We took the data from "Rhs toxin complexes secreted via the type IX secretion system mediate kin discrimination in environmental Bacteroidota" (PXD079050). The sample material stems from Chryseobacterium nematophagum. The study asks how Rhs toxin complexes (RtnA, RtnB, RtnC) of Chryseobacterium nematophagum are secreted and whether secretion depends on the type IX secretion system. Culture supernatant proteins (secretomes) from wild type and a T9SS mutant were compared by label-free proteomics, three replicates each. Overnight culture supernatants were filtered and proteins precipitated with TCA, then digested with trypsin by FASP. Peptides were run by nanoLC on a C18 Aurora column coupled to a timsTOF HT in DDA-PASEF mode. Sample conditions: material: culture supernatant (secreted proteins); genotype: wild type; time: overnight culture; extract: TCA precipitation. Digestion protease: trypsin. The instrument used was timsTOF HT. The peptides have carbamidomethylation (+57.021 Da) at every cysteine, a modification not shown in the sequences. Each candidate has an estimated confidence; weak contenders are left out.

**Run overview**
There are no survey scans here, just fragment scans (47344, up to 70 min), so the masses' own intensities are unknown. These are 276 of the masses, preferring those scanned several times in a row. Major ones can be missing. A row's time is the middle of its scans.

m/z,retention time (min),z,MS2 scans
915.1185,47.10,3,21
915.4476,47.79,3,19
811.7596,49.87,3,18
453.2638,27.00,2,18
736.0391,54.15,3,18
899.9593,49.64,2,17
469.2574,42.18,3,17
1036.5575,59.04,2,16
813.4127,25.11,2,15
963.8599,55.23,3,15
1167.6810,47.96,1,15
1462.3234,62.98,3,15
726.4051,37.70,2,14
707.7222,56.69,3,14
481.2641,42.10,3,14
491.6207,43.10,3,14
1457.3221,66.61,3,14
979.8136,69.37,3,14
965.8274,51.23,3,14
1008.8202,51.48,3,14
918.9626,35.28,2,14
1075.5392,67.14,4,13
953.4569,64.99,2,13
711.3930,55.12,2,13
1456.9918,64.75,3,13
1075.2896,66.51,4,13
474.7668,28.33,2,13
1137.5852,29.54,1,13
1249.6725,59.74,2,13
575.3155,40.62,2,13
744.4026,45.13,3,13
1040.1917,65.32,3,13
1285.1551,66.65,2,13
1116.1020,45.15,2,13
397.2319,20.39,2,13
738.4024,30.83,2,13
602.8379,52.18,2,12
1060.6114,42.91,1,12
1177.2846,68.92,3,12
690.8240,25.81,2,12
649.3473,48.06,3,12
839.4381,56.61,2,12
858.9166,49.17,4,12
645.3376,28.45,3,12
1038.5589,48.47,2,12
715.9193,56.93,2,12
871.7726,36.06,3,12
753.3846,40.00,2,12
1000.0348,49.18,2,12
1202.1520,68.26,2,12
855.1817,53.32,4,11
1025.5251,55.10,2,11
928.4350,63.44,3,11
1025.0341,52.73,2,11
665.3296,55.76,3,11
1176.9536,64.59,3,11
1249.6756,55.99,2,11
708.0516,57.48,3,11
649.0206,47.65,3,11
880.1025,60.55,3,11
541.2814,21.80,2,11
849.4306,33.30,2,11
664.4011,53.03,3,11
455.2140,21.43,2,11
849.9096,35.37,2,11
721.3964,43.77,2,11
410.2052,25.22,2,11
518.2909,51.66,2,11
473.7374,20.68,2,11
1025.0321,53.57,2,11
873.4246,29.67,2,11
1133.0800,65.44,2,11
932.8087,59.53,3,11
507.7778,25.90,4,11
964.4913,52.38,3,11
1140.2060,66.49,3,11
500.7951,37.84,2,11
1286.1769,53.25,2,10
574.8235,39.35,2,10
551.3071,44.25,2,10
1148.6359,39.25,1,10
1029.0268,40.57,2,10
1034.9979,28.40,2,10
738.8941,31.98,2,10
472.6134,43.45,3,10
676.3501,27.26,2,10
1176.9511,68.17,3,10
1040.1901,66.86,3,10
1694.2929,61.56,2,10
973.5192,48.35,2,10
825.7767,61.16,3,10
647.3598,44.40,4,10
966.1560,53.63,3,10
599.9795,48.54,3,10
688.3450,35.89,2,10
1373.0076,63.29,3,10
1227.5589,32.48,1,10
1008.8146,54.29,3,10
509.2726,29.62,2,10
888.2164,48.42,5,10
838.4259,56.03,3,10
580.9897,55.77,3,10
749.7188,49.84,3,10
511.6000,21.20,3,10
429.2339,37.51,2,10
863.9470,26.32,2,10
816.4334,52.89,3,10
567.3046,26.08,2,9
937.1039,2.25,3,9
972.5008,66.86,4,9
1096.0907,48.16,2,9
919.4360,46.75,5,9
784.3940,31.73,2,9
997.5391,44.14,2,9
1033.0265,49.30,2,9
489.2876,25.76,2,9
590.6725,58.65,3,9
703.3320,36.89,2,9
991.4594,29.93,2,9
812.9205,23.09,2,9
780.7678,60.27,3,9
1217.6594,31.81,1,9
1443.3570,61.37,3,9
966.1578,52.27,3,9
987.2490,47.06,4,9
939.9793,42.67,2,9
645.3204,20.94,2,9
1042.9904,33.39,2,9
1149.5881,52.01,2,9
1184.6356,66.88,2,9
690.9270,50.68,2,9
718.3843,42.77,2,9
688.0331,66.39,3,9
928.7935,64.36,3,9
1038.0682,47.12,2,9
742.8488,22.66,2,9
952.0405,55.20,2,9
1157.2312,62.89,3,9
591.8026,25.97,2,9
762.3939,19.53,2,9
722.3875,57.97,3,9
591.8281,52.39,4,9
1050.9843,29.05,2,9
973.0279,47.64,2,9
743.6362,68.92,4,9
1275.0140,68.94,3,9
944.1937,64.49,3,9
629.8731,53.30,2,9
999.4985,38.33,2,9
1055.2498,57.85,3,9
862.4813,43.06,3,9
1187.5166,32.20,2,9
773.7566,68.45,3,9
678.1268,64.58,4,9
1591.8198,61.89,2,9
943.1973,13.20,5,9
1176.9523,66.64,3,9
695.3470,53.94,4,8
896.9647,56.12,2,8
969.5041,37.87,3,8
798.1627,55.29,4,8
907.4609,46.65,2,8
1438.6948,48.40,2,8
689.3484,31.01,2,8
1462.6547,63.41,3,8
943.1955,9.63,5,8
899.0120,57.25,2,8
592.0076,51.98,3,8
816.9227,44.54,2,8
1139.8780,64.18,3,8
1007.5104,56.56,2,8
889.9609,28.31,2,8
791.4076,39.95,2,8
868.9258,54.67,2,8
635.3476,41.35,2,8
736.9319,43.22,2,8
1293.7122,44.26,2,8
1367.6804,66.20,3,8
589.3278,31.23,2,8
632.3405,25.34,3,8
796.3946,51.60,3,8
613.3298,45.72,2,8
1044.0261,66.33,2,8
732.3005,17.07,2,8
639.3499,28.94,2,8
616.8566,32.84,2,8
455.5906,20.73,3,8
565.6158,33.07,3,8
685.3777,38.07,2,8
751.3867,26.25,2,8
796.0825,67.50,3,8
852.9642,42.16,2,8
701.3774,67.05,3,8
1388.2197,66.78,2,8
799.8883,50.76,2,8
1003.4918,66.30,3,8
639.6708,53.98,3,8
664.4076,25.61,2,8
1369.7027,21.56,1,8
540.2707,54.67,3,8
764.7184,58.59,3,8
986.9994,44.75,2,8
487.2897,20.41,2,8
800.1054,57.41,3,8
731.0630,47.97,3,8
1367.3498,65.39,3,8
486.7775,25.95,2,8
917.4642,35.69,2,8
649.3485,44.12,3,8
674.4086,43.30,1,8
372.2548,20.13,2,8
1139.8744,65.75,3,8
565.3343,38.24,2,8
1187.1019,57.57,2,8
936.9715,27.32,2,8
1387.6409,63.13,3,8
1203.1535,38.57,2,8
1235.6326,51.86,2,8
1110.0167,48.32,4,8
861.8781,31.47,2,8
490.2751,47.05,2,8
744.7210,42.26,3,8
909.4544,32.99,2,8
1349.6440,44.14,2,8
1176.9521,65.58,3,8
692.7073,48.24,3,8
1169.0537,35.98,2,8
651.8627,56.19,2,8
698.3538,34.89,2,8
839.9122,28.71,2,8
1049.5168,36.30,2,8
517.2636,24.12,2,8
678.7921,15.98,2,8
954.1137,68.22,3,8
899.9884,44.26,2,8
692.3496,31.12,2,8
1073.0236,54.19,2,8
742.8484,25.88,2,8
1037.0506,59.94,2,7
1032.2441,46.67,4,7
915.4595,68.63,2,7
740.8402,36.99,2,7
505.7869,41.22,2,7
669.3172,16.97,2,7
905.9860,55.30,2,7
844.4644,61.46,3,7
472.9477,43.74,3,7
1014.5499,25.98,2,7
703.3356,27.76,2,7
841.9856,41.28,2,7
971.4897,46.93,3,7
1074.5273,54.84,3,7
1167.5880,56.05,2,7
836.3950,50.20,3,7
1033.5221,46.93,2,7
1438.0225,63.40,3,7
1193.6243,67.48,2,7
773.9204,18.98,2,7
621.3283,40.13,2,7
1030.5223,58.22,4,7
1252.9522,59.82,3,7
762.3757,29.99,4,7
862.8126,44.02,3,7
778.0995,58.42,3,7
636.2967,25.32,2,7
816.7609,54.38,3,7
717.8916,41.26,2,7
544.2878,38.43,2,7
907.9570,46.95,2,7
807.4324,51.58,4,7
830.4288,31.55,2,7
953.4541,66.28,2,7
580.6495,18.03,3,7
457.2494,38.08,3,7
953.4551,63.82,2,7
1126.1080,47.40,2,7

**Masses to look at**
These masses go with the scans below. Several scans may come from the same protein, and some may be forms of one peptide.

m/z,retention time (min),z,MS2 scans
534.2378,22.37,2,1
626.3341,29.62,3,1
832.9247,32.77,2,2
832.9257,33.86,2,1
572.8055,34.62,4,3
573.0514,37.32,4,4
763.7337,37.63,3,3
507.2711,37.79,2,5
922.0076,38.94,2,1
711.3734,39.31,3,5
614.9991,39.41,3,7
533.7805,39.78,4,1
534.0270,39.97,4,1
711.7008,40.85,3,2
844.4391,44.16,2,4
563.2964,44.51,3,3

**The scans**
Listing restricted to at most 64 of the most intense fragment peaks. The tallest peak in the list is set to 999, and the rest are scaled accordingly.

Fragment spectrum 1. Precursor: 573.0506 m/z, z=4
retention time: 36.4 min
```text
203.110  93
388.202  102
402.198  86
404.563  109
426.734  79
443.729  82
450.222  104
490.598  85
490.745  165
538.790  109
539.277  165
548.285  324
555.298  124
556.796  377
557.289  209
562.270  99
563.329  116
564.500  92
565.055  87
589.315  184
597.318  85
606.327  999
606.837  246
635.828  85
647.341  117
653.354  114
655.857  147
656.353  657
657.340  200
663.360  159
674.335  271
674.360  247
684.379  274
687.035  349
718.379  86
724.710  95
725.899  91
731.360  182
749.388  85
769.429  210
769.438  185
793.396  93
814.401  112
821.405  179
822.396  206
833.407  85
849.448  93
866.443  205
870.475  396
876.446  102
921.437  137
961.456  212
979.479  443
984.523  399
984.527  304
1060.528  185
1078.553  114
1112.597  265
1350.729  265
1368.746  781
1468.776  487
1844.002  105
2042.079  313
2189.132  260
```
Proposed peptide: TESKLDFTGVVQNTITN[+0.9840]HKR
Probability correct: 75%
Source protein: RHS repeat-associated core domain-containing protein (D1632_15395, A0A3M7L9P9), if the peptide is right
Assigned peaks:
b7-H2O++ 402.198
y7-H2O++ 426.734
y9-NH3++ 548.285
y4 555.298
y9++ 556.796
b11++ 589.315
y10-H2O++ 597.318
y10++ 606.327
y11-NH3++ 647.341
y11++ 655.857
y5 656.353
b6 674.335
y12++ 684.379
y18+++ 687.035
y13-H2O++ 725.899
y6 769.429
b7 821.405
y7 870.475
b9-H2O 961.456
b9 979.479
y8 984.523
b10-H2O 1060.528
b10 1078.553
y9 1112.597
y12-NH3 1350.729
y13 1468.776
y16 1844.002
y18-NH3 2042.079

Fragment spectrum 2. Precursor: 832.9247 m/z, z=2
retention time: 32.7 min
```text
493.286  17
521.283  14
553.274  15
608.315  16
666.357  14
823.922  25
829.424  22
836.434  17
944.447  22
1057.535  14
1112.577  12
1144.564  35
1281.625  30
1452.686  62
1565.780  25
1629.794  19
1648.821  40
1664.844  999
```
Proposed peptide: VIGNHSIN[+0.9840]YLGGYTR
Probability correct: 99%
Source protein: RHS repeat-associated core domain-containing protein (D1632_15395, A0A3M7L9P9)
Assigned peaks:
a5 493.286
b5 521.283
y5 553.274
b6 608.315
y6 666.357
parent-H2O++ 823.922
y7 829.424
b8 836.434
y8 944.447
y9 1057.535
b10 1112.577
y10 1144.564
y11 1281.625
y13 1452.686
y14 1565.780
parent 1664.844

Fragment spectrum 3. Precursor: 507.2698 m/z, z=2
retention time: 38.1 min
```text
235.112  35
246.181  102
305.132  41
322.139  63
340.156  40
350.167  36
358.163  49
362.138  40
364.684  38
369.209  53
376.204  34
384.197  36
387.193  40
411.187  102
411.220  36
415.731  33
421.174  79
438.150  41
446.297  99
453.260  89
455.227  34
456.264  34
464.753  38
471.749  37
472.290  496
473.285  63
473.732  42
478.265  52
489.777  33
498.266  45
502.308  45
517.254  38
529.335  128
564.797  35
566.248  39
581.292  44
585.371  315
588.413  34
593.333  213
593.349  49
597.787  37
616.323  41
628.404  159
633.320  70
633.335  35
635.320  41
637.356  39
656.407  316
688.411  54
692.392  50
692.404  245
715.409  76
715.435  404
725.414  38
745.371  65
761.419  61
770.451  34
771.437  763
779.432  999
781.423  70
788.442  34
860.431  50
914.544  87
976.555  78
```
Proposed peptide: SFSVM[+15.9949]SLVK
Probability correct: 99%
Source protein: RHS repeat-associated core domain-containing protein (D1632_15395, A0A3M7L9P9)
Assigned peaks:
y2 246.181
b3 322.139
SVM[+15.9949]S internal 421.174
y4 446.297
parent-H2O++ 498.266
y5-CH4SO 529.335
y5 593.333
y6-CH4SO 628.404
y6 692.404
y7-CH4SO 715.435
y7-H2O 761.419
y7 779.432

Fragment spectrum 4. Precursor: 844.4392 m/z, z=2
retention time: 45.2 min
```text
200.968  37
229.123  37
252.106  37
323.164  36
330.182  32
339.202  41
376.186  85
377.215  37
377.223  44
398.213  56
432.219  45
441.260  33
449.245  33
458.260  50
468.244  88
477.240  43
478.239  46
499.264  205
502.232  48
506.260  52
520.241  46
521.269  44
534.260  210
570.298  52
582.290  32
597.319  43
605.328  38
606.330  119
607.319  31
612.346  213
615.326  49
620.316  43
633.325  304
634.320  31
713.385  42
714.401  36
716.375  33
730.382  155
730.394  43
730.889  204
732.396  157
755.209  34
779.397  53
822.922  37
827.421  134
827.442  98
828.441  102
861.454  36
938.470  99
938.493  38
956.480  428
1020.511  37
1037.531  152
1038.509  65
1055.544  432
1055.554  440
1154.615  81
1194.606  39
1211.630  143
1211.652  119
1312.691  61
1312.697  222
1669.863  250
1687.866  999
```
Proposed peptide: LDFTGVVQ[+0.9840]NTITNHK
Probability correct: 98%
Source protein: RHS repeat-associated core domain-containing protein (D1632_15395, A0A3M7L9P9)
Assigned peaks:
b3 376.186
y3 398.213
b4 477.240
y4 499.264
a5 506.260
b5 534.260
y11-H2O++ 597.319
a6 605.328
y11++ 606.330
y5 612.346
b6-H2O 615.326
b6 633.325
y6 713.385
y13++ 730.382
y13++ isotope 730.889
b7 732.396
y7 827.442
y7 isotope 828.441
y8-H2O 938.470
y8 956.480
y9-H2O 1037.531
y9-NH3 1038.509
y9 1055.544
y10 1154.615
y11-NH3 1194.606
y11 1211.630
y12 1312.691
parent 1687.866

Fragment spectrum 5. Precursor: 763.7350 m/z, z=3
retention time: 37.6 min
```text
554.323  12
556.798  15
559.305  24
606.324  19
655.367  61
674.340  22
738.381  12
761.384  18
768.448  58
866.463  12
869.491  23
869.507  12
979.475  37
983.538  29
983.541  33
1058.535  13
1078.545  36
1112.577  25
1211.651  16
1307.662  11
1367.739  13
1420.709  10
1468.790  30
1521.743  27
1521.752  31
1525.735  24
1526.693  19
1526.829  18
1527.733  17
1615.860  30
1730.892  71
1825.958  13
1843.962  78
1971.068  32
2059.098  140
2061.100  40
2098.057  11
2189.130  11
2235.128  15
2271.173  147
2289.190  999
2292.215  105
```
Proposed peptide: TESKLDFTGVVQ[+0.9840]NTITNHKR
Probability correct: 95%
Source protein: RHS repeat-associated core domain-containing protein (D1632_15395, A0A3M7L9P9)
Assigned peaks:
y4 554.323
y9++ 556.798
b5 559.305
y10++ 606.324
y5 655.367
b6 674.340
b14++ 761.384
y6 768.448
y7 869.491
b9 979.475
y8 983.538
b10 1078.545
y9 1112.577
y10 1211.651
y12 1367.739
b13 1420.709
y13 1468.790
b14 1521.743
y14 1615.860
y15 1730.892
y16-H2O 1825.958
y16 1843.962
y18 2059.098
b19-NH3 2098.057
parent 2289.190

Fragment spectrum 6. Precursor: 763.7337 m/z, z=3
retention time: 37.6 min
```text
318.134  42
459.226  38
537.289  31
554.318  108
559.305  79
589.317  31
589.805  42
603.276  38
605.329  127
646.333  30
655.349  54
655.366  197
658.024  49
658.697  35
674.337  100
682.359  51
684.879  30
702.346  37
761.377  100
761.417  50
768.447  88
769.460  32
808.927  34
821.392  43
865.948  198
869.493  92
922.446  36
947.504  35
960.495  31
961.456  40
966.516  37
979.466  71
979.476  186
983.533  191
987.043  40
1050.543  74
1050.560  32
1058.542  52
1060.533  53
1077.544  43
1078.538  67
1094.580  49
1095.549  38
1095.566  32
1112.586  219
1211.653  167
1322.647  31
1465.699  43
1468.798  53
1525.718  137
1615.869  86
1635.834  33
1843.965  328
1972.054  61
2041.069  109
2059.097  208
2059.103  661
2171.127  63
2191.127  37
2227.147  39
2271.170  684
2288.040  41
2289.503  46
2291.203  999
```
The same precursor as scan 5 and at about the same time. Shared peaks include scan 5's y7, y8, y9, y10, y13, y14, y16 and y18.
Proposed peptide: TESKLDFTGVVQ[+0.9840]NTITNHKR
Probability correct: 95%
Source protein: RHS repeat-associated core domain-containing protein (D1632_15395, A0A3M7L9P9)
Assigned peaks:
b3 318.134
y4-NH3 537.289
y4 554.318
b5 559.305
b11++ 589.317
y5 655.366
y17+++ 658.024
b6 674.337
b13-NH3++ 702.346
b14++ 761.377
y6 768.447
b15-H2O++ 808.927
b7 821.392
y15++ 865.948
y7 869.493
b8 922.446
b9-H2O 961.456
y8-NH3 966.516
b9 979.476
y8 983.533
a10 1050.543
b10-H2O 1060.533
b10 1078.538
y19++ 1094.580
y9-NH3 1095.549
y9 1112.586
y10 1211.653
y13 1468.798
y14 1615.869
y16 1843.965
y17 1972.054
y18-H2O 2041.069
y18 2059.097
y19-NH3 2171.127

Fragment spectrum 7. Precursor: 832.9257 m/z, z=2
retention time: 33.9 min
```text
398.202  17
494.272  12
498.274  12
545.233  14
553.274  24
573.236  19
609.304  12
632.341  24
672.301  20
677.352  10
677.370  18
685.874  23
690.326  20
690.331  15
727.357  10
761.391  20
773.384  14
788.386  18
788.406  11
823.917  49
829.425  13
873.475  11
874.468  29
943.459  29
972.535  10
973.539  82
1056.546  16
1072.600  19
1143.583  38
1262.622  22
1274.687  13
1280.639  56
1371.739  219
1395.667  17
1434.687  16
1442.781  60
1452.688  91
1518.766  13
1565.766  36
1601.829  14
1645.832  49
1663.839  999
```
The same precursor as scan 2. A modification may sit on another residue here, which would move the fragments between the two sites. Shared peaks include scan 2's y5, y7, y13 and y14.
Proposed peptide: VIGN[+0.9840]HSINYLGGYTR
Probability correct: 99%
Source protein: RHS repeat-associated core domain-containing protein (D1632_15395, A0A3M7L9P9)
Assigned peaks:
y5 553.274
b6 609.304
parent-H2O++ 823.917
y7 829.425
y8 943.459
y9 1056.546
y10 1143.583
y11-H2O 1262.622
y11 1280.639
y12 1395.667
y13-H2O 1434.687
y13 1452.688
y14 1565.766

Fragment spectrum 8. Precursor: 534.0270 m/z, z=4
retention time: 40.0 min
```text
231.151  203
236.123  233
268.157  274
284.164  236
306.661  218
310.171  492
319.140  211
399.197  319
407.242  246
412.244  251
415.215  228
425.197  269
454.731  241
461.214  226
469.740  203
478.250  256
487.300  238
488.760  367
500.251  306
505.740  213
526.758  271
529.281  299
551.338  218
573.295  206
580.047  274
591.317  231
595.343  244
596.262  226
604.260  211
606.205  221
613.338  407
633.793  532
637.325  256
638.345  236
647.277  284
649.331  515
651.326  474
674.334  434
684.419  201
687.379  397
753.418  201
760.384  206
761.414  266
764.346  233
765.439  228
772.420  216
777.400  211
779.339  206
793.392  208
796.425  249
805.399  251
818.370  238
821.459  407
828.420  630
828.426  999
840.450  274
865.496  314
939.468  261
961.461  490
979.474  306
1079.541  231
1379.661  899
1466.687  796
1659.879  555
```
Proposed peptide: TESKLDFTGVVQNTITN[+0.9840]HK
Probability correct: 80%
Source protein: RHS repeat-associated core domain-containing protein (D1632_15395, A0A3M7L9P9), if the peptide is right
Assigned peaks:
y3 399.197
y8-H2O++ 469.740
y4 500.251
y5 613.338
b6 674.334
y7 828.420
b9-H2O 961.461
b9 979.474

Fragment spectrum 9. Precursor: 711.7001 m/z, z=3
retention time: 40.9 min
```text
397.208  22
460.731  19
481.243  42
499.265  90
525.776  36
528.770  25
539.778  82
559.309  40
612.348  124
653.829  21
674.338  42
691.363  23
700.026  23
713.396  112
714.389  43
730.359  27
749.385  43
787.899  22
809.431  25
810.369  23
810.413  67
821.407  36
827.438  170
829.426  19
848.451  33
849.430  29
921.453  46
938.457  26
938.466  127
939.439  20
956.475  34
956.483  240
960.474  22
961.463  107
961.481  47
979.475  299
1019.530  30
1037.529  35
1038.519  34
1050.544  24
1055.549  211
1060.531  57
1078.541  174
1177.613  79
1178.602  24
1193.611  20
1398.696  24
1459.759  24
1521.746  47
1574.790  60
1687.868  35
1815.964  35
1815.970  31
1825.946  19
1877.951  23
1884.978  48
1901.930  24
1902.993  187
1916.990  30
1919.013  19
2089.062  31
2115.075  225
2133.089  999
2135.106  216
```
Compared with scan 6, this peptide measures about 156.10 Da lighter. Recurring here: that scan's b5, b6, b7, b9 and b10. Shifted by that mass: that scan's y5 to 499.265 (y4 here), y6 to 612.348 (y5 here), y7 to 713.396 (y6 here), y8 to 827.438 (y7 here), y9 to 956.483 (y8 here).
Proposed peptide: TESKLDFTGVVQ[+0.9840]NTITNHK
Probability correct: 99%
Source protein: RHS repeat-associated core domain-containing protein (D1632_15395, A0A3M7L9P9)
Assigned peaks:
y4 499.265
b10++ 539.778
b5 559.309
y5 612.348
b12++ 653.829
b6 674.338
y6 713.396
y14++ 787.899
y7-H2O 809.431
y7-NH3 810.413
b7 821.407
y7 827.438
y8-H2O 938.466
y8 956.483
b9-H2O 961.463
b9 979.475
y9-H2O 1037.529
y9-NH3 1038.519
a10 1050.544
y9 1055.549
b10-H2O 1060.531
b10 1078.541
b11 1177.613
y13 1459.759
b14 1521.746
y14 1574.790
y15 1687.868
y16 1815.964
y17-H2O 1884.978
y17 1902.993
parent 2133.089

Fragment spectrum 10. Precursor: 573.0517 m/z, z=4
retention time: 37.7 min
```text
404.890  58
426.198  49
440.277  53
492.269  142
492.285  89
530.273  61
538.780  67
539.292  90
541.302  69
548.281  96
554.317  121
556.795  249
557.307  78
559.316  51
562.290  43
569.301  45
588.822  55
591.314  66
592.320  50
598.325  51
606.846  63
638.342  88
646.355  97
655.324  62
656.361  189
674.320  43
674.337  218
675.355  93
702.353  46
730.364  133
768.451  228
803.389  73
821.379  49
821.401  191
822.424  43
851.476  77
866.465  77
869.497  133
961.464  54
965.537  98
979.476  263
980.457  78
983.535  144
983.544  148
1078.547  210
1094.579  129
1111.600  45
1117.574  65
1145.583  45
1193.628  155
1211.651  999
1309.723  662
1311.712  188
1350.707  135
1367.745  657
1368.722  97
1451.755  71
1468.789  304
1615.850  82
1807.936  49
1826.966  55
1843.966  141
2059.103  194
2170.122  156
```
The same neutral mass as scan 6, in a different charge state and at about the same time. Shared peaks include that scan's y7, y8, y10, y13, y14, y16, y18 and y19++.
Proposed peptide: TESKLDFTGVVQ[+0.9840]NTITNHKR
Probability correct: 95%
Source protein: RHS repeat-associated core domain-containing protein (D1632_15395, A0A3M7L9P9)
Assigned peaks:
y3 440.277
y8++ 492.269
y14+++ 539.292
b5-H2O 541.302
y9-NH3++ 548.281
y4 554.317
y9++ 556.795
b5 559.316
y5-NH3 638.342
b6 674.337
y6 768.451
b7-H2O 803.389
b7 821.401
y7-H2O 851.476
y7 869.497
b9-H2O 961.464
y8-H2O 965.537
b9 979.476
y8 983.535
b10 1078.547
y19++ 1094.579
y10-H2O 1193.628
y10 1211.651
y12-NH3 1350.707
y12 1367.745
y13-NH3 1451.755
y13 1468.789
y14 1615.850
y16-NH3 1826.966
y16 1843.966
y18 2059.103
y19-H2O 2170.122

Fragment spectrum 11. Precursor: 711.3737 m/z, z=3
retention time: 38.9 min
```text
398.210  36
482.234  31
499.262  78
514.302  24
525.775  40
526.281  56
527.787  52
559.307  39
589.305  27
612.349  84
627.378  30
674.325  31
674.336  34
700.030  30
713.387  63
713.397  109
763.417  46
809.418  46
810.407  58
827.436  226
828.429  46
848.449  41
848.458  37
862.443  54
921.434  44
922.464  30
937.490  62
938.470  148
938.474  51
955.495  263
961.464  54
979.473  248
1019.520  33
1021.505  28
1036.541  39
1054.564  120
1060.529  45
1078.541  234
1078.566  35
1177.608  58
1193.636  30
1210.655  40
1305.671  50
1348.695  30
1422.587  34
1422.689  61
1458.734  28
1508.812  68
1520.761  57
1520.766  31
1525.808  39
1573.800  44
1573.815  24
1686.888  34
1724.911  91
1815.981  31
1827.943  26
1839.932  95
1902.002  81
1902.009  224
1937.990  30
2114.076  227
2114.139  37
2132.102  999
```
Compared with scan 9, this peptide measures about 0.98 Da lighter. The peaks in common include scan 9's b6, b9, b10, b11, y4, y5, y6 and y7. Shifted by that mass: that scan's b14 to 1520.761, y8 to 955.495, y9 to 1054.564, y14 to 1573.800, y15 to 1686.888.
Proposed peptide: TESKLDFTGVVQNTITNHK
Probability correct: 99%
Source protein: RHS repeat-associated core domain-containing protein (D1632_15395, A0A3M7L9P9)
Assigned peaks:
y3 398.210
y4-NH3 482.234
y4 499.262
y9++ 527.787
b5 559.307
b11++ 589.305
y5 612.349
b6 674.336
y6 713.397
y7-NH3 810.407
y7 827.436
y8-H2O 937.490
y8-NH3 938.470
y8 955.495
b9-H2O 961.464
b9 979.473
y9 1054.564
b10-H2O 1060.529
b10 1078.541
b11 1177.608
y11-NH3 1193.636
y11 1210.655
b12 1305.671
b14 1520.761
y14 1573.800
y15 1686.888
y17 1902.009
parent 2132.102

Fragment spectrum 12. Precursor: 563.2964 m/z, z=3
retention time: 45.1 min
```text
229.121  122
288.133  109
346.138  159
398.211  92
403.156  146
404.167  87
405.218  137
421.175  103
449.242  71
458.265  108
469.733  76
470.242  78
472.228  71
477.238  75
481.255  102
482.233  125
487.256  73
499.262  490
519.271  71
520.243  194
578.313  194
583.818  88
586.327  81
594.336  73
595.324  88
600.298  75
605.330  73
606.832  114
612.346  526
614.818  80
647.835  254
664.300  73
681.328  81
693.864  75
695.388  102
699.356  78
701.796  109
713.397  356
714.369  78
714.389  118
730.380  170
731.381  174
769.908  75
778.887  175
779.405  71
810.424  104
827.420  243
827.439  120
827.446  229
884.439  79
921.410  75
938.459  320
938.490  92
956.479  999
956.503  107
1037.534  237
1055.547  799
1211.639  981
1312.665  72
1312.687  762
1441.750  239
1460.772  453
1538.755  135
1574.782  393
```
Same neutral mass as scan 4, in a different charge state and at about the same time. Shared peaks include that scan's y5, y6, y7, y8, y9, y11, y12 and y13++.
Proposed peptide: LDFTGVVQ[+0.9840]NTITNHK
Probability correct: 99%
Source protein: RHS repeat-associated core domain-containing protein (D1632_15395, A0A3M7L9P9)
Assigned peaks:
b2 229.121
y3 398.211
y7-H2O++ 405.218
DFTG internal 421.175
a4 449.242
y8-H2O++ 469.733
b4 477.238
y4-H2O 481.255
y4-NH3 482.233
y13+++ 487.256
y4 499.262
y9-H2O++ 519.271
y5-H2O 594.336
y5-NH3 595.324
y5 612.346
y12-H2O++ 647.835
y6-H2O 695.388
y6 713.397
b7-H2O 714.389
y13++ 730.380
y14-H2O++ 778.887
y7 827.439
y8-H2O 938.459
y8 956.479
y9-H2O 1037.534
y9 1055.547
y11 1211.639
y12 1312.687
y13-H2O 1441.750
y14 1574.782

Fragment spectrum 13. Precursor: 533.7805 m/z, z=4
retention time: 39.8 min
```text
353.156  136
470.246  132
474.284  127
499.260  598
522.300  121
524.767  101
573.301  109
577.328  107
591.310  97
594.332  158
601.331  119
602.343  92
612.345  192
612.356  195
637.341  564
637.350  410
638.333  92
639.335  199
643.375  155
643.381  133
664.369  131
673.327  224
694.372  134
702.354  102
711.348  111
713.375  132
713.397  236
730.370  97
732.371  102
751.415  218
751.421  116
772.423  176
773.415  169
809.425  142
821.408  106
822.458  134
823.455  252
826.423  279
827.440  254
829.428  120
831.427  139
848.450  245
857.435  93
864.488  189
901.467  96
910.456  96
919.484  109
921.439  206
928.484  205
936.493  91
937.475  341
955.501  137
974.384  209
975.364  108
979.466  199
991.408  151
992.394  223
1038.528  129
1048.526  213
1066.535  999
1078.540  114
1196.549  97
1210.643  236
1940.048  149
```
Same neutral mass as scan 11, at another charge. Recurring here: scan 11's b9, b10, y4, y5, y6, y7, y8 and y11.
Proposed peptide: TESKLDFTGVVQNTITNHK
Probability correct: 99%
Source protein: RHS repeat-associated core domain-containing protein (D1632_15395, A0A3M7L9P9)
Assigned peaks:
TNH internal 353.156
y4 499.260
y10++ 577.328
y5-H2O 594.332
y5 612.345
y6 713.397
y7-H2O 809.425
b7 821.408
y7 827.440
y8-H2O 937.475
y8 955.501
b9 979.466
b10 1078.540
y11 1210.643

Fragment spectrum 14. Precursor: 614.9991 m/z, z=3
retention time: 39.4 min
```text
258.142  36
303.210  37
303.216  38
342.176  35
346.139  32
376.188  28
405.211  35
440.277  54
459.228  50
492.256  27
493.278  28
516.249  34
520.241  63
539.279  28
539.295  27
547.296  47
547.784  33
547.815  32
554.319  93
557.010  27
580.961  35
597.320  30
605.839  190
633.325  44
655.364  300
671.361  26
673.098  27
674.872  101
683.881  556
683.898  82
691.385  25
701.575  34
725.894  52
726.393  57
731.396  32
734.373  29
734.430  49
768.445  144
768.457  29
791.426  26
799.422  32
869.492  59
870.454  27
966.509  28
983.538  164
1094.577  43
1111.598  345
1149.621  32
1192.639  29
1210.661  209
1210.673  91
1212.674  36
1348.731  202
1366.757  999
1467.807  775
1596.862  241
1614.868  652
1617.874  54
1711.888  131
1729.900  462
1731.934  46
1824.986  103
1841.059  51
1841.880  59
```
Relative to scan 12, the neutral mass is about 155.11 Da heavier. Shifted by that mass: scan 12's y8 to 1111.598 (y9 here), y9 to 1210.661 (y10 here), y11 to 1366.757 (y12 here), y12 to 1467.807 (y13 here), y14 to 1729.900 (y15 here).
Proposed peptide: LDFTGVVQNTITNHKR
Probability correct: 99%
Source protein: RHS repeat-associated core domain-containing protein (D1632_15395, A0A3M7L9P9)
Assigned peaks:
y2 303.216
VQN internal 342.176
b3 376.188
FTGV internal 405.211
y3 440.277
b4-H2O 459.228
b5-H2O 516.249
y9-H2O++ 547.296
y9-NH3++ 547.784
y4 554.319
y10-NH3++ 597.320
y10++ 605.839
b6 633.325
y5 655.364
y12-H2O++ 674.872
y12++ 683.881
y13-NH3++ 725.894
y13-NH3++ isotope 726.393
y6 768.445
y14-NH3++ 799.422
y7 869.492
y8-NH3 966.509
y8 983.538
y9-NH3 1094.577
y9 1111.598
y10-H2O 1192.639
y10 1210.661
y12-H2O 1348.731
y12 1366.757
y13 1467.807
y14-H2O 1596.862
y14 1614.868
y15-H2O 1711.888
y15 1729.900

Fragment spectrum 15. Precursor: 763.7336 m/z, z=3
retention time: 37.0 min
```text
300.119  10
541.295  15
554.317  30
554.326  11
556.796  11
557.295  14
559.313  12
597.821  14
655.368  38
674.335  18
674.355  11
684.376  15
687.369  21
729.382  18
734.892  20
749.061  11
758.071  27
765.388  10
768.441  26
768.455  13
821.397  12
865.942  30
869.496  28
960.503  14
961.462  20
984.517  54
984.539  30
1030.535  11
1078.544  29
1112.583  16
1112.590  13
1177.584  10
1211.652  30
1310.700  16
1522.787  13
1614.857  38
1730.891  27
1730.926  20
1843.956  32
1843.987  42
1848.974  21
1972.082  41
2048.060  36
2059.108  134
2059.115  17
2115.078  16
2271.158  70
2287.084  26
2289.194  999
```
Same precursor as scan 6. A modification may sit on another residue here, which would move the fragments between the two sites. Shared peaks include that scan's y6, y7, y9, y10, y15++, y16, y17 and y18.
Proposed peptide: TESKLDFTGVVQN[+0.9840]TITNHKR
Probability correct: 90%
Also possible: TESKLDFTGVVQ[+0.9840]NTITNHKR (10%)
Source protein: RHS repeat-associated core domain-containing protein (D1632_15395, A0A3M7L9P9)
Assigned peaks (top candidate):
b3-H2O 300.119
b5-H2O 541.295
y4 554.317
y9++ 556.796
y9++ isotope 557.295
b5 559.313
y10-NH3++ 597.821
y5 655.368
b6 674.335
y12++ 684.376
y13++ 734.892
parent-NH3+++ 758.071
y6 768.441
b7 821.397
y15++ 865.942
y7 869.496
b9-H2O 961.462
y8 984.517
b10 1078.544
y9 1112.583
y10 1211.652
y11 1310.700
y15 1730.891
y16 1843.956
y17 1972.082
y18 2059.108
b19 2115.078
parent 2289.194

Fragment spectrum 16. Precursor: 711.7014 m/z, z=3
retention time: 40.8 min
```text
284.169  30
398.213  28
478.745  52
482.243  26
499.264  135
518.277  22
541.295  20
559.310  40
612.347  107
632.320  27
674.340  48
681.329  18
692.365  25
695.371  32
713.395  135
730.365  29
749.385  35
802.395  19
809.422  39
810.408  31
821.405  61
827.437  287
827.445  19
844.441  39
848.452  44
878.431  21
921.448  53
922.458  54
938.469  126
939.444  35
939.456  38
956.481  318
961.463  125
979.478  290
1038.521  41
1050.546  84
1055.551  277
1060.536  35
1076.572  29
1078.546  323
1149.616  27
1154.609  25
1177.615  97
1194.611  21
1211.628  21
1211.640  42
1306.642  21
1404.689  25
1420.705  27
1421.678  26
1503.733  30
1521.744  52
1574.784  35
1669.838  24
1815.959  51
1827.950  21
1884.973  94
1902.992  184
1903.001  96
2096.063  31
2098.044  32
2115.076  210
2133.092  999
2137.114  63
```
Same precursor as scan 9 and at about the same time. Shared peaks include scan 9's y5, y6, y7, y8, y9, y14, y16 and y17.
Proposed peptide: TESKLDFTGVVQ[+0.9840]NTITNHK
Probability correct: 95%
Source protein: RHS repeat-associated core domain-containing protein (D1632_15395, A0A3M7L9P9)
Assigned peaks:
y2 284.169
y3 398.213
y8++ 478.745
y4-NH3 482.243
y4 499.264
b5-H2O 541.295
b5 559.310
y5 612.347
b6 674.340
y6 713.395
y7-H2O 809.422
y7-NH3 810.408
b7 821.405
y7 827.437
y15++ 844.441
b8 922.458
y8-H2O 938.469
y8-NH3 939.456
y8 956.481
b9-H2O 961.463
b9 979.478
y9-NH3 1038.521
a10 1050.546
y9 1055.551
b10-H2O 1060.536
b10 1078.546
a11 1149.616
y10 1154.609
b11 1177.615
y11-NH3 1194.611
y11 1211.640
b12 1306.642
b13 1420.705
b14-H2O 1503.733
b14 1521.744
y14 1574.784
y15-H2O 1669.838
y16 1815.959
y17-H2O 1884.973
y17 1902.992
parent 2133.092

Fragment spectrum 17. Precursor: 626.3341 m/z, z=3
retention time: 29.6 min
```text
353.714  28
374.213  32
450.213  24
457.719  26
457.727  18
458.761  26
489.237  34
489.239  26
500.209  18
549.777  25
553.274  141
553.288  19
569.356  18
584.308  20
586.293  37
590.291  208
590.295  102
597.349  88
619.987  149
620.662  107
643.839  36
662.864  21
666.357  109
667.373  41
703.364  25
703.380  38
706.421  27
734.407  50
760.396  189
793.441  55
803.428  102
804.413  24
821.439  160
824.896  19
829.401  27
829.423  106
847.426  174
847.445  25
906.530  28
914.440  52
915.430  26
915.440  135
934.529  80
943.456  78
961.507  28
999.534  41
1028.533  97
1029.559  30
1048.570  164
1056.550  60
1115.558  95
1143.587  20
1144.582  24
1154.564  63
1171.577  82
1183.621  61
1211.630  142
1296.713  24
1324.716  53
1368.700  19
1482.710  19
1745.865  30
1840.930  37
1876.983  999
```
Compared with scan 7, this peptide measures about 212.14 Da heavier. The peaks in common include scan 7's y5, y7, y8, y9 and y10. Shifted by that mass: scan 7's b6 to 821.439 (b8 here).
Proposed peptide: GRVIGNHSINYLGGYTR
Probability correct: 90%
Source protein: RHS repeat-associated core domain-containing protein (D1632_15395, A0A3M7L9P9)
Assigned peaks:
b9-H2O++ 458.761
y5 553.274
a6 569.356
b6 597.349
parent-NH3+++ 620.662
b12++ 662.864
y6 666.357
b7 734.407
a8 793.441
b8-H2O 803.428
b8-NH3 804.413
b8 821.439
y7 829.423
a9 906.530
b9 934.529
y8 943.456
b10 1048.570
y9 1056.550
y10 1143.587
y10 isotope 1144.582
b11 1211.630
a12 1296.713
b12 1324.716
parent 1876.983

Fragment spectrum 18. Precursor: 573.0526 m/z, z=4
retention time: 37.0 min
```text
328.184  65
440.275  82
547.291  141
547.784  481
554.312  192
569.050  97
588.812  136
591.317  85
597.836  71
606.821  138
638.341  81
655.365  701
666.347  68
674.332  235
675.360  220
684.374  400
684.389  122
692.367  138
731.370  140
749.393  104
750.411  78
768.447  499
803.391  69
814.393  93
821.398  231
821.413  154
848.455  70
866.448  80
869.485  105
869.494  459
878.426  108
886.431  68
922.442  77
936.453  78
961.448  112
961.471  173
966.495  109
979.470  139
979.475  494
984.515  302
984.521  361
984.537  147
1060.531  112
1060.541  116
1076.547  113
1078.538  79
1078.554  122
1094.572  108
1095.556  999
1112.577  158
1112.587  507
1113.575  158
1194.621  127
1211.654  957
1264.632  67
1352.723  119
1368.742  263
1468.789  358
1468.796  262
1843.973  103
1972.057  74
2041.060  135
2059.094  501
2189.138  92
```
Same neutral mass as scan 5, in a different charge state. A modification may sit on another residue here, which would move the fragments between the two sites. Recurring here: that scan's y5, y6, y7, y9, y10, y13, y16 and y18.
Proposed peptide: TESKLDFTGVVQN[+0.9840]TITNHKR
Probability correct: 98%
Source protein: RHS repeat-associated core domain-containing protein (D1632_15395, A0A3M7L9P9)
Assigned peaks:
y5++ 328.184
y3 440.275
y9-H2O++ 547.784
y4 554.312
y5-NH3 638.341
y5 655.365
b6 674.332
y12-H2O++ 675.360
y12++ 684.374
y6 768.447
b7-H2O 803.391
b7 821.398
y7 869.494
b8 922.442
b9-H2O 961.471
y8-H2O 966.495
b9 979.475
y8 984.521
b10-H2O 1060.531
b10 1078.538
y19++ 1094.572
y9-NH3 1095.556
y9 1112.577
y9 isotope 1113.575
y10-NH3 1194.621
y10 1211.654
y13 1468.789
y16 1843.973
y17 1972.057
y18-H2O 2041.060
y18 2059.094

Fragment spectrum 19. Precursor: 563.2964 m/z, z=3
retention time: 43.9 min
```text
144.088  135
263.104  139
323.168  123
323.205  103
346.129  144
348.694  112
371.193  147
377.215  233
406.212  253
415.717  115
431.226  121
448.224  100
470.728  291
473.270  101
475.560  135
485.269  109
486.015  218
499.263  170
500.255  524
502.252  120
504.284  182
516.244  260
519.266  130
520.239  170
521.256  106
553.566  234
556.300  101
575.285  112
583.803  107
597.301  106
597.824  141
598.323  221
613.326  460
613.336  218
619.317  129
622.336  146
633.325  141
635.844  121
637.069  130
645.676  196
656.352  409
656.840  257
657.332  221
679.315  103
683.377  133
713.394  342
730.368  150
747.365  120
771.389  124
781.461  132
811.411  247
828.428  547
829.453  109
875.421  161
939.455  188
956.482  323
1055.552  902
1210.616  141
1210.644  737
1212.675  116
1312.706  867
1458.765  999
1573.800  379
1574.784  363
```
Same precursor as scan 12. A modification may sit on another residue here, which would move the fragments between the two sites. Recurring here: that scan's y4, y6, y8, y9 and y14.
Proposed peptide: LDFTGVVQN[+0.9840]TITNHK
Probability correct: 70%
Also possible: LDFTGVVQNTITN[+0.9840]HK (5%)
Source protein: RHS repeat-associated core domain-containing protein (D1632_15395, A0A3M7L9P9), if the peptide is right
Assigned peaks (top candidate):
y4 499.263
b5-H2O 516.244
y9-H2O++ 519.266
b6 633.325
y12++ 656.840
y6 713.394
b14++ 771.389
y7 828.428
y8-NH3 939.455
y8 956.482
y9 1055.552
y14 1574.784

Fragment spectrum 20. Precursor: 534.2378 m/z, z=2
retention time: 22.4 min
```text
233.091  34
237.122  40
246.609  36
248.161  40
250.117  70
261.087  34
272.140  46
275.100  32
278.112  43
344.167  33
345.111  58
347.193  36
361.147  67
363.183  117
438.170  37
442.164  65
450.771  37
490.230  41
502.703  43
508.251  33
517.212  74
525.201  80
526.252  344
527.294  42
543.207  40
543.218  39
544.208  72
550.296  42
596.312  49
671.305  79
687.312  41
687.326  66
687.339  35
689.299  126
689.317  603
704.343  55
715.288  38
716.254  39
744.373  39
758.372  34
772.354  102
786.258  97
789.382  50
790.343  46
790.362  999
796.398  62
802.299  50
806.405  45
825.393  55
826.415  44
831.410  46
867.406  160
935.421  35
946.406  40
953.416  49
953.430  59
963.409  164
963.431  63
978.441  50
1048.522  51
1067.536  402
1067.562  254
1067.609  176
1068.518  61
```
Proposed peptide: NYTYYDTK
Probability correct: 99%
Source protein: RHS repeat-associated core domain-containing protein (D1632_15395, A0A3M7L9P9)
Assigned peaks:
y2 248.161
a2 250.117
b2-NH3 261.087
b2 278.112
b3-H2O 361.147
y3 363.183
YYD internal 442.164
b4-NH3 525.201
y4 526.252
TYYD internal 543.207
y5-H2O 671.305
y5 689.317
y6-H2O 772.354
y6 790.362
b6-H2O 802.299
y7-H2O 935.421
y7 953.430

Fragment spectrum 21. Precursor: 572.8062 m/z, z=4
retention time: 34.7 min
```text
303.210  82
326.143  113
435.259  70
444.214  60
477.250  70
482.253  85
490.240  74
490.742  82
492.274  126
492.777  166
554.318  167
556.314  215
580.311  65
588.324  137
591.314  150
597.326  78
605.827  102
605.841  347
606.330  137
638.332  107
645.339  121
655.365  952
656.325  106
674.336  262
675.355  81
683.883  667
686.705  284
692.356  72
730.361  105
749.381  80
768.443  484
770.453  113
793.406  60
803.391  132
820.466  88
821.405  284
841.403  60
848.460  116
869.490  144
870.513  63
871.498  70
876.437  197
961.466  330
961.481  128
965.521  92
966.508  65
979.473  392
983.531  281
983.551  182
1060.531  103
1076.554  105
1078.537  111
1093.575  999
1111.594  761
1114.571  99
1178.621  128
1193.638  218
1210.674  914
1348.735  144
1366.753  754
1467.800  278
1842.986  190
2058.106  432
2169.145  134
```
Against scan 10, the neutral mass is about 0.98 Da lighter. Shared peaks include scan 10's b7, b9, b10, y4, y6, y7, y8 and y8++. Shifted by that mass: that scan's y10 to 1210.674, y12 to 1366.753, y13 to 1467.800, y16 to 1842.986, y18 to 2058.106.
Proposed peptide: TESKLDFTGVVQNTITNHKR
Probability correct: 99%
Source protein: RHS repeat-associated core domain-containing protein (D1632_15395, A0A3M7L9P9)
Assigned peaks:
y2 303.210
y7++ 435.259
b9++ 490.240
b9++ isotope 490.742
y8++ 492.274
y4 554.318
b11-H2O++ 580.311
y10-NH3++ 597.326
y10++ 605.841
y5-NH3 638.332
y5 655.365
b6-H2O 656.325
b6 674.336
y12-NH3++ 675.355
y12++ 683.883
y18+++ 686.705
y6 768.443
a7 793.406
b7-H2O 803.391
b7 821.405
y7 869.490
b9-H2O 961.466
y8-H2O 965.521
y8-NH3 966.508
b9 979.473
y8 983.531
b10-H2O 1060.531
b10 1078.537
y9-H2O 1093.575
y9 1111.594
y10-NH3 1193.638
y10 1210.674
y12-H2O 1348.735
y12 1366.753
y13 1467.800
y16 1842.986
y18 2058.106
y19-H2O 2169.145

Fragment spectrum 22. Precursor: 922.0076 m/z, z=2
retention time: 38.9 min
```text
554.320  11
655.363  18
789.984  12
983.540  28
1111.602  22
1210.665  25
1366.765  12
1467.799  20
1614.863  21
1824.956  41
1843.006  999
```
Same neutral mass as scan 14, in a different charge state and at about the same time. Shared peaks include that scan's y4, y5, y8, y9, y10, y12, y13 and y14.
Proposed peptide: LDFTGVVQNTITNHKR
Probability correct: 90%
Source protein: RHS repeat-associated core domain-containing protein (D1632_15395, A0A3M7L9P9)
Assigned peaks:
y4 554.320
y5 655.363
y8 983.540
y9 1111.602
y10 1210.665
y12 1366.765
y13 1467.799
y14 1614.863

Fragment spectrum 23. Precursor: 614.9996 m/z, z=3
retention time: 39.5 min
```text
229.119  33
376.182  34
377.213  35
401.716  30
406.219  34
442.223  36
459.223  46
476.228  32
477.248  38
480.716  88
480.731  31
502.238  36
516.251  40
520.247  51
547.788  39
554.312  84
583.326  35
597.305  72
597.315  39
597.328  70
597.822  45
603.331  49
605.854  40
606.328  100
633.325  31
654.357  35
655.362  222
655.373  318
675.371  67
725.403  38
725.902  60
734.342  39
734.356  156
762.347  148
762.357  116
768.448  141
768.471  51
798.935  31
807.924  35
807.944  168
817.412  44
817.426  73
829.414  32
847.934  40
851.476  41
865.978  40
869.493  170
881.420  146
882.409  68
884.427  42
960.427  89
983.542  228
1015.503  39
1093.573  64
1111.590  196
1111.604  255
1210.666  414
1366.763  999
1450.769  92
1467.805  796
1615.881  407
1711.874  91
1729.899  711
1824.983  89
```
Same precursor as scan 14 and at about the same time. Recurring here: scan 14's y6, y7, y8, y9, y10, y12, y13 and y15.
Proposed peptide: LDFTGVVQNTITNHKR
Probability correct: 99%
Source protein: RHS repeat-associated core domain-containing protein (D1632_15395, A0A3M7L9P9)
Assigned peaks:
b2 229.119
b3 376.182
b4-H2O 459.223
b5-H2O 516.251
y9-NH3++ 547.788
y4 554.312
y10-NH3++ 597.328
b6 633.325
y5 655.362
y11++ 655.373
y12-NH3++ 675.371
y13-H2O++ 725.403
y13-NH3++ 725.902
y6 768.448
y14-H2O++ 798.935
y14++ 807.944
y7-H2O 851.476
y7 869.493
y8 983.542
y9-H2O 1093.573
y9 1111.590
y10 1210.666
y12 1366.763
y13-NH3 1450.769
y13 1467.805
y15-H2O 1711.874
y15 1729.899

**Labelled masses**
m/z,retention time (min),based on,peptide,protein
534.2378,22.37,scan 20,NYTYYDTK,RHS repeat-associated core domain-containing protein (A0A3M7L9P9)
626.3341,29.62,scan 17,GRVIGNHSINYLGGYTR,RHS repeat-associated core domain-containing protein (A0A3M7L9P9)
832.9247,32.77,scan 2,VIGNHSIN[+0.9840]YLGGYTR,RHS repeat-associated core domain-containing protein (A0A3M7L9P9)
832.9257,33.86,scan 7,VIGN[+0.9840]HSINYLGGYTR,RHS repeat-associated core domain-containing protein (A0A3M7L9P9)
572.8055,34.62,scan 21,TESKLDFTGVVQNTITNHKR,RHS repeat-associated core domain-containing protein (A0A3M7L9P9)
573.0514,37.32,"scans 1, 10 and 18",TESKLDFTGVVQN[+0.9840]TITNHKR,RHS repeat-associated core domain-containing protein (A0A3M7L9P9)
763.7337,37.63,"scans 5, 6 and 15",TESKLDFTGVVQ[+0.9840]NTITNHKR,RHS repeat-associated core domain-containing protein (A0A3M7L9P9)
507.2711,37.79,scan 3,SFSVM[+15.9949]SLVK,RHS repeat-associated core domain-containing protein (A0A3M7L9P9)
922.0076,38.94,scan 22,LDFTGVVQNTITNHKR,RHS repeat-associated core domain-containing protein (A0A3M7L9P9)
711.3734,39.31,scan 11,TESKLDFTGVVQNTITNHK,RHS repeat-associated core domain-containing protein (A0A3M7L9P9)
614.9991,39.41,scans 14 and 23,LDFTGVVQNTITNHKR,RHS repeat-associated core domain-containing protein (A0A3M7L9P9)
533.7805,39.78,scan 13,TESKLDFTGVVQNTITNHK,RHS repeat-associated core domain-containing protein (A0A3M7L9P9)
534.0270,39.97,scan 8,TESKLDFTGVVQNTITN[+0.9840]HK (uncertain),"RHS repeat-associated core domain-containing protein (A0A3M7L9P9), if the peptide is right"
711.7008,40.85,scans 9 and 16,TESKLDFTGVVQ[+0.9840]NTITNHK,RHS repeat-associated core domain-containing protein (A0A3M7L9P9)
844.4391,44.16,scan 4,LDFTGVVQ[+0.9840]NTITNHK,RHS repeat-associated core domain-containing protein (A0A3M7L9P9)
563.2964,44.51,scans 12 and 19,LDFTGVVQ[+0.9840]NTITNHK,RHS repeat-associated core domain-containing protein (A0A3M7L9P9)

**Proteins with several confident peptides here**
- Scans 2, 3, 4, 5, 6, 7, 9, 10, 11, 12, 13, 14, 15, 16, 17, 18, 20, 21, 22 and 23: 8 peptides of RHS repeat-associated core domain-containing protein (D1632_15395, A0A3M7L9P9). These scans cover residues 413-421 and 431-475 of its 1097 residues. Scans 1, 8 and 19 may belong here too.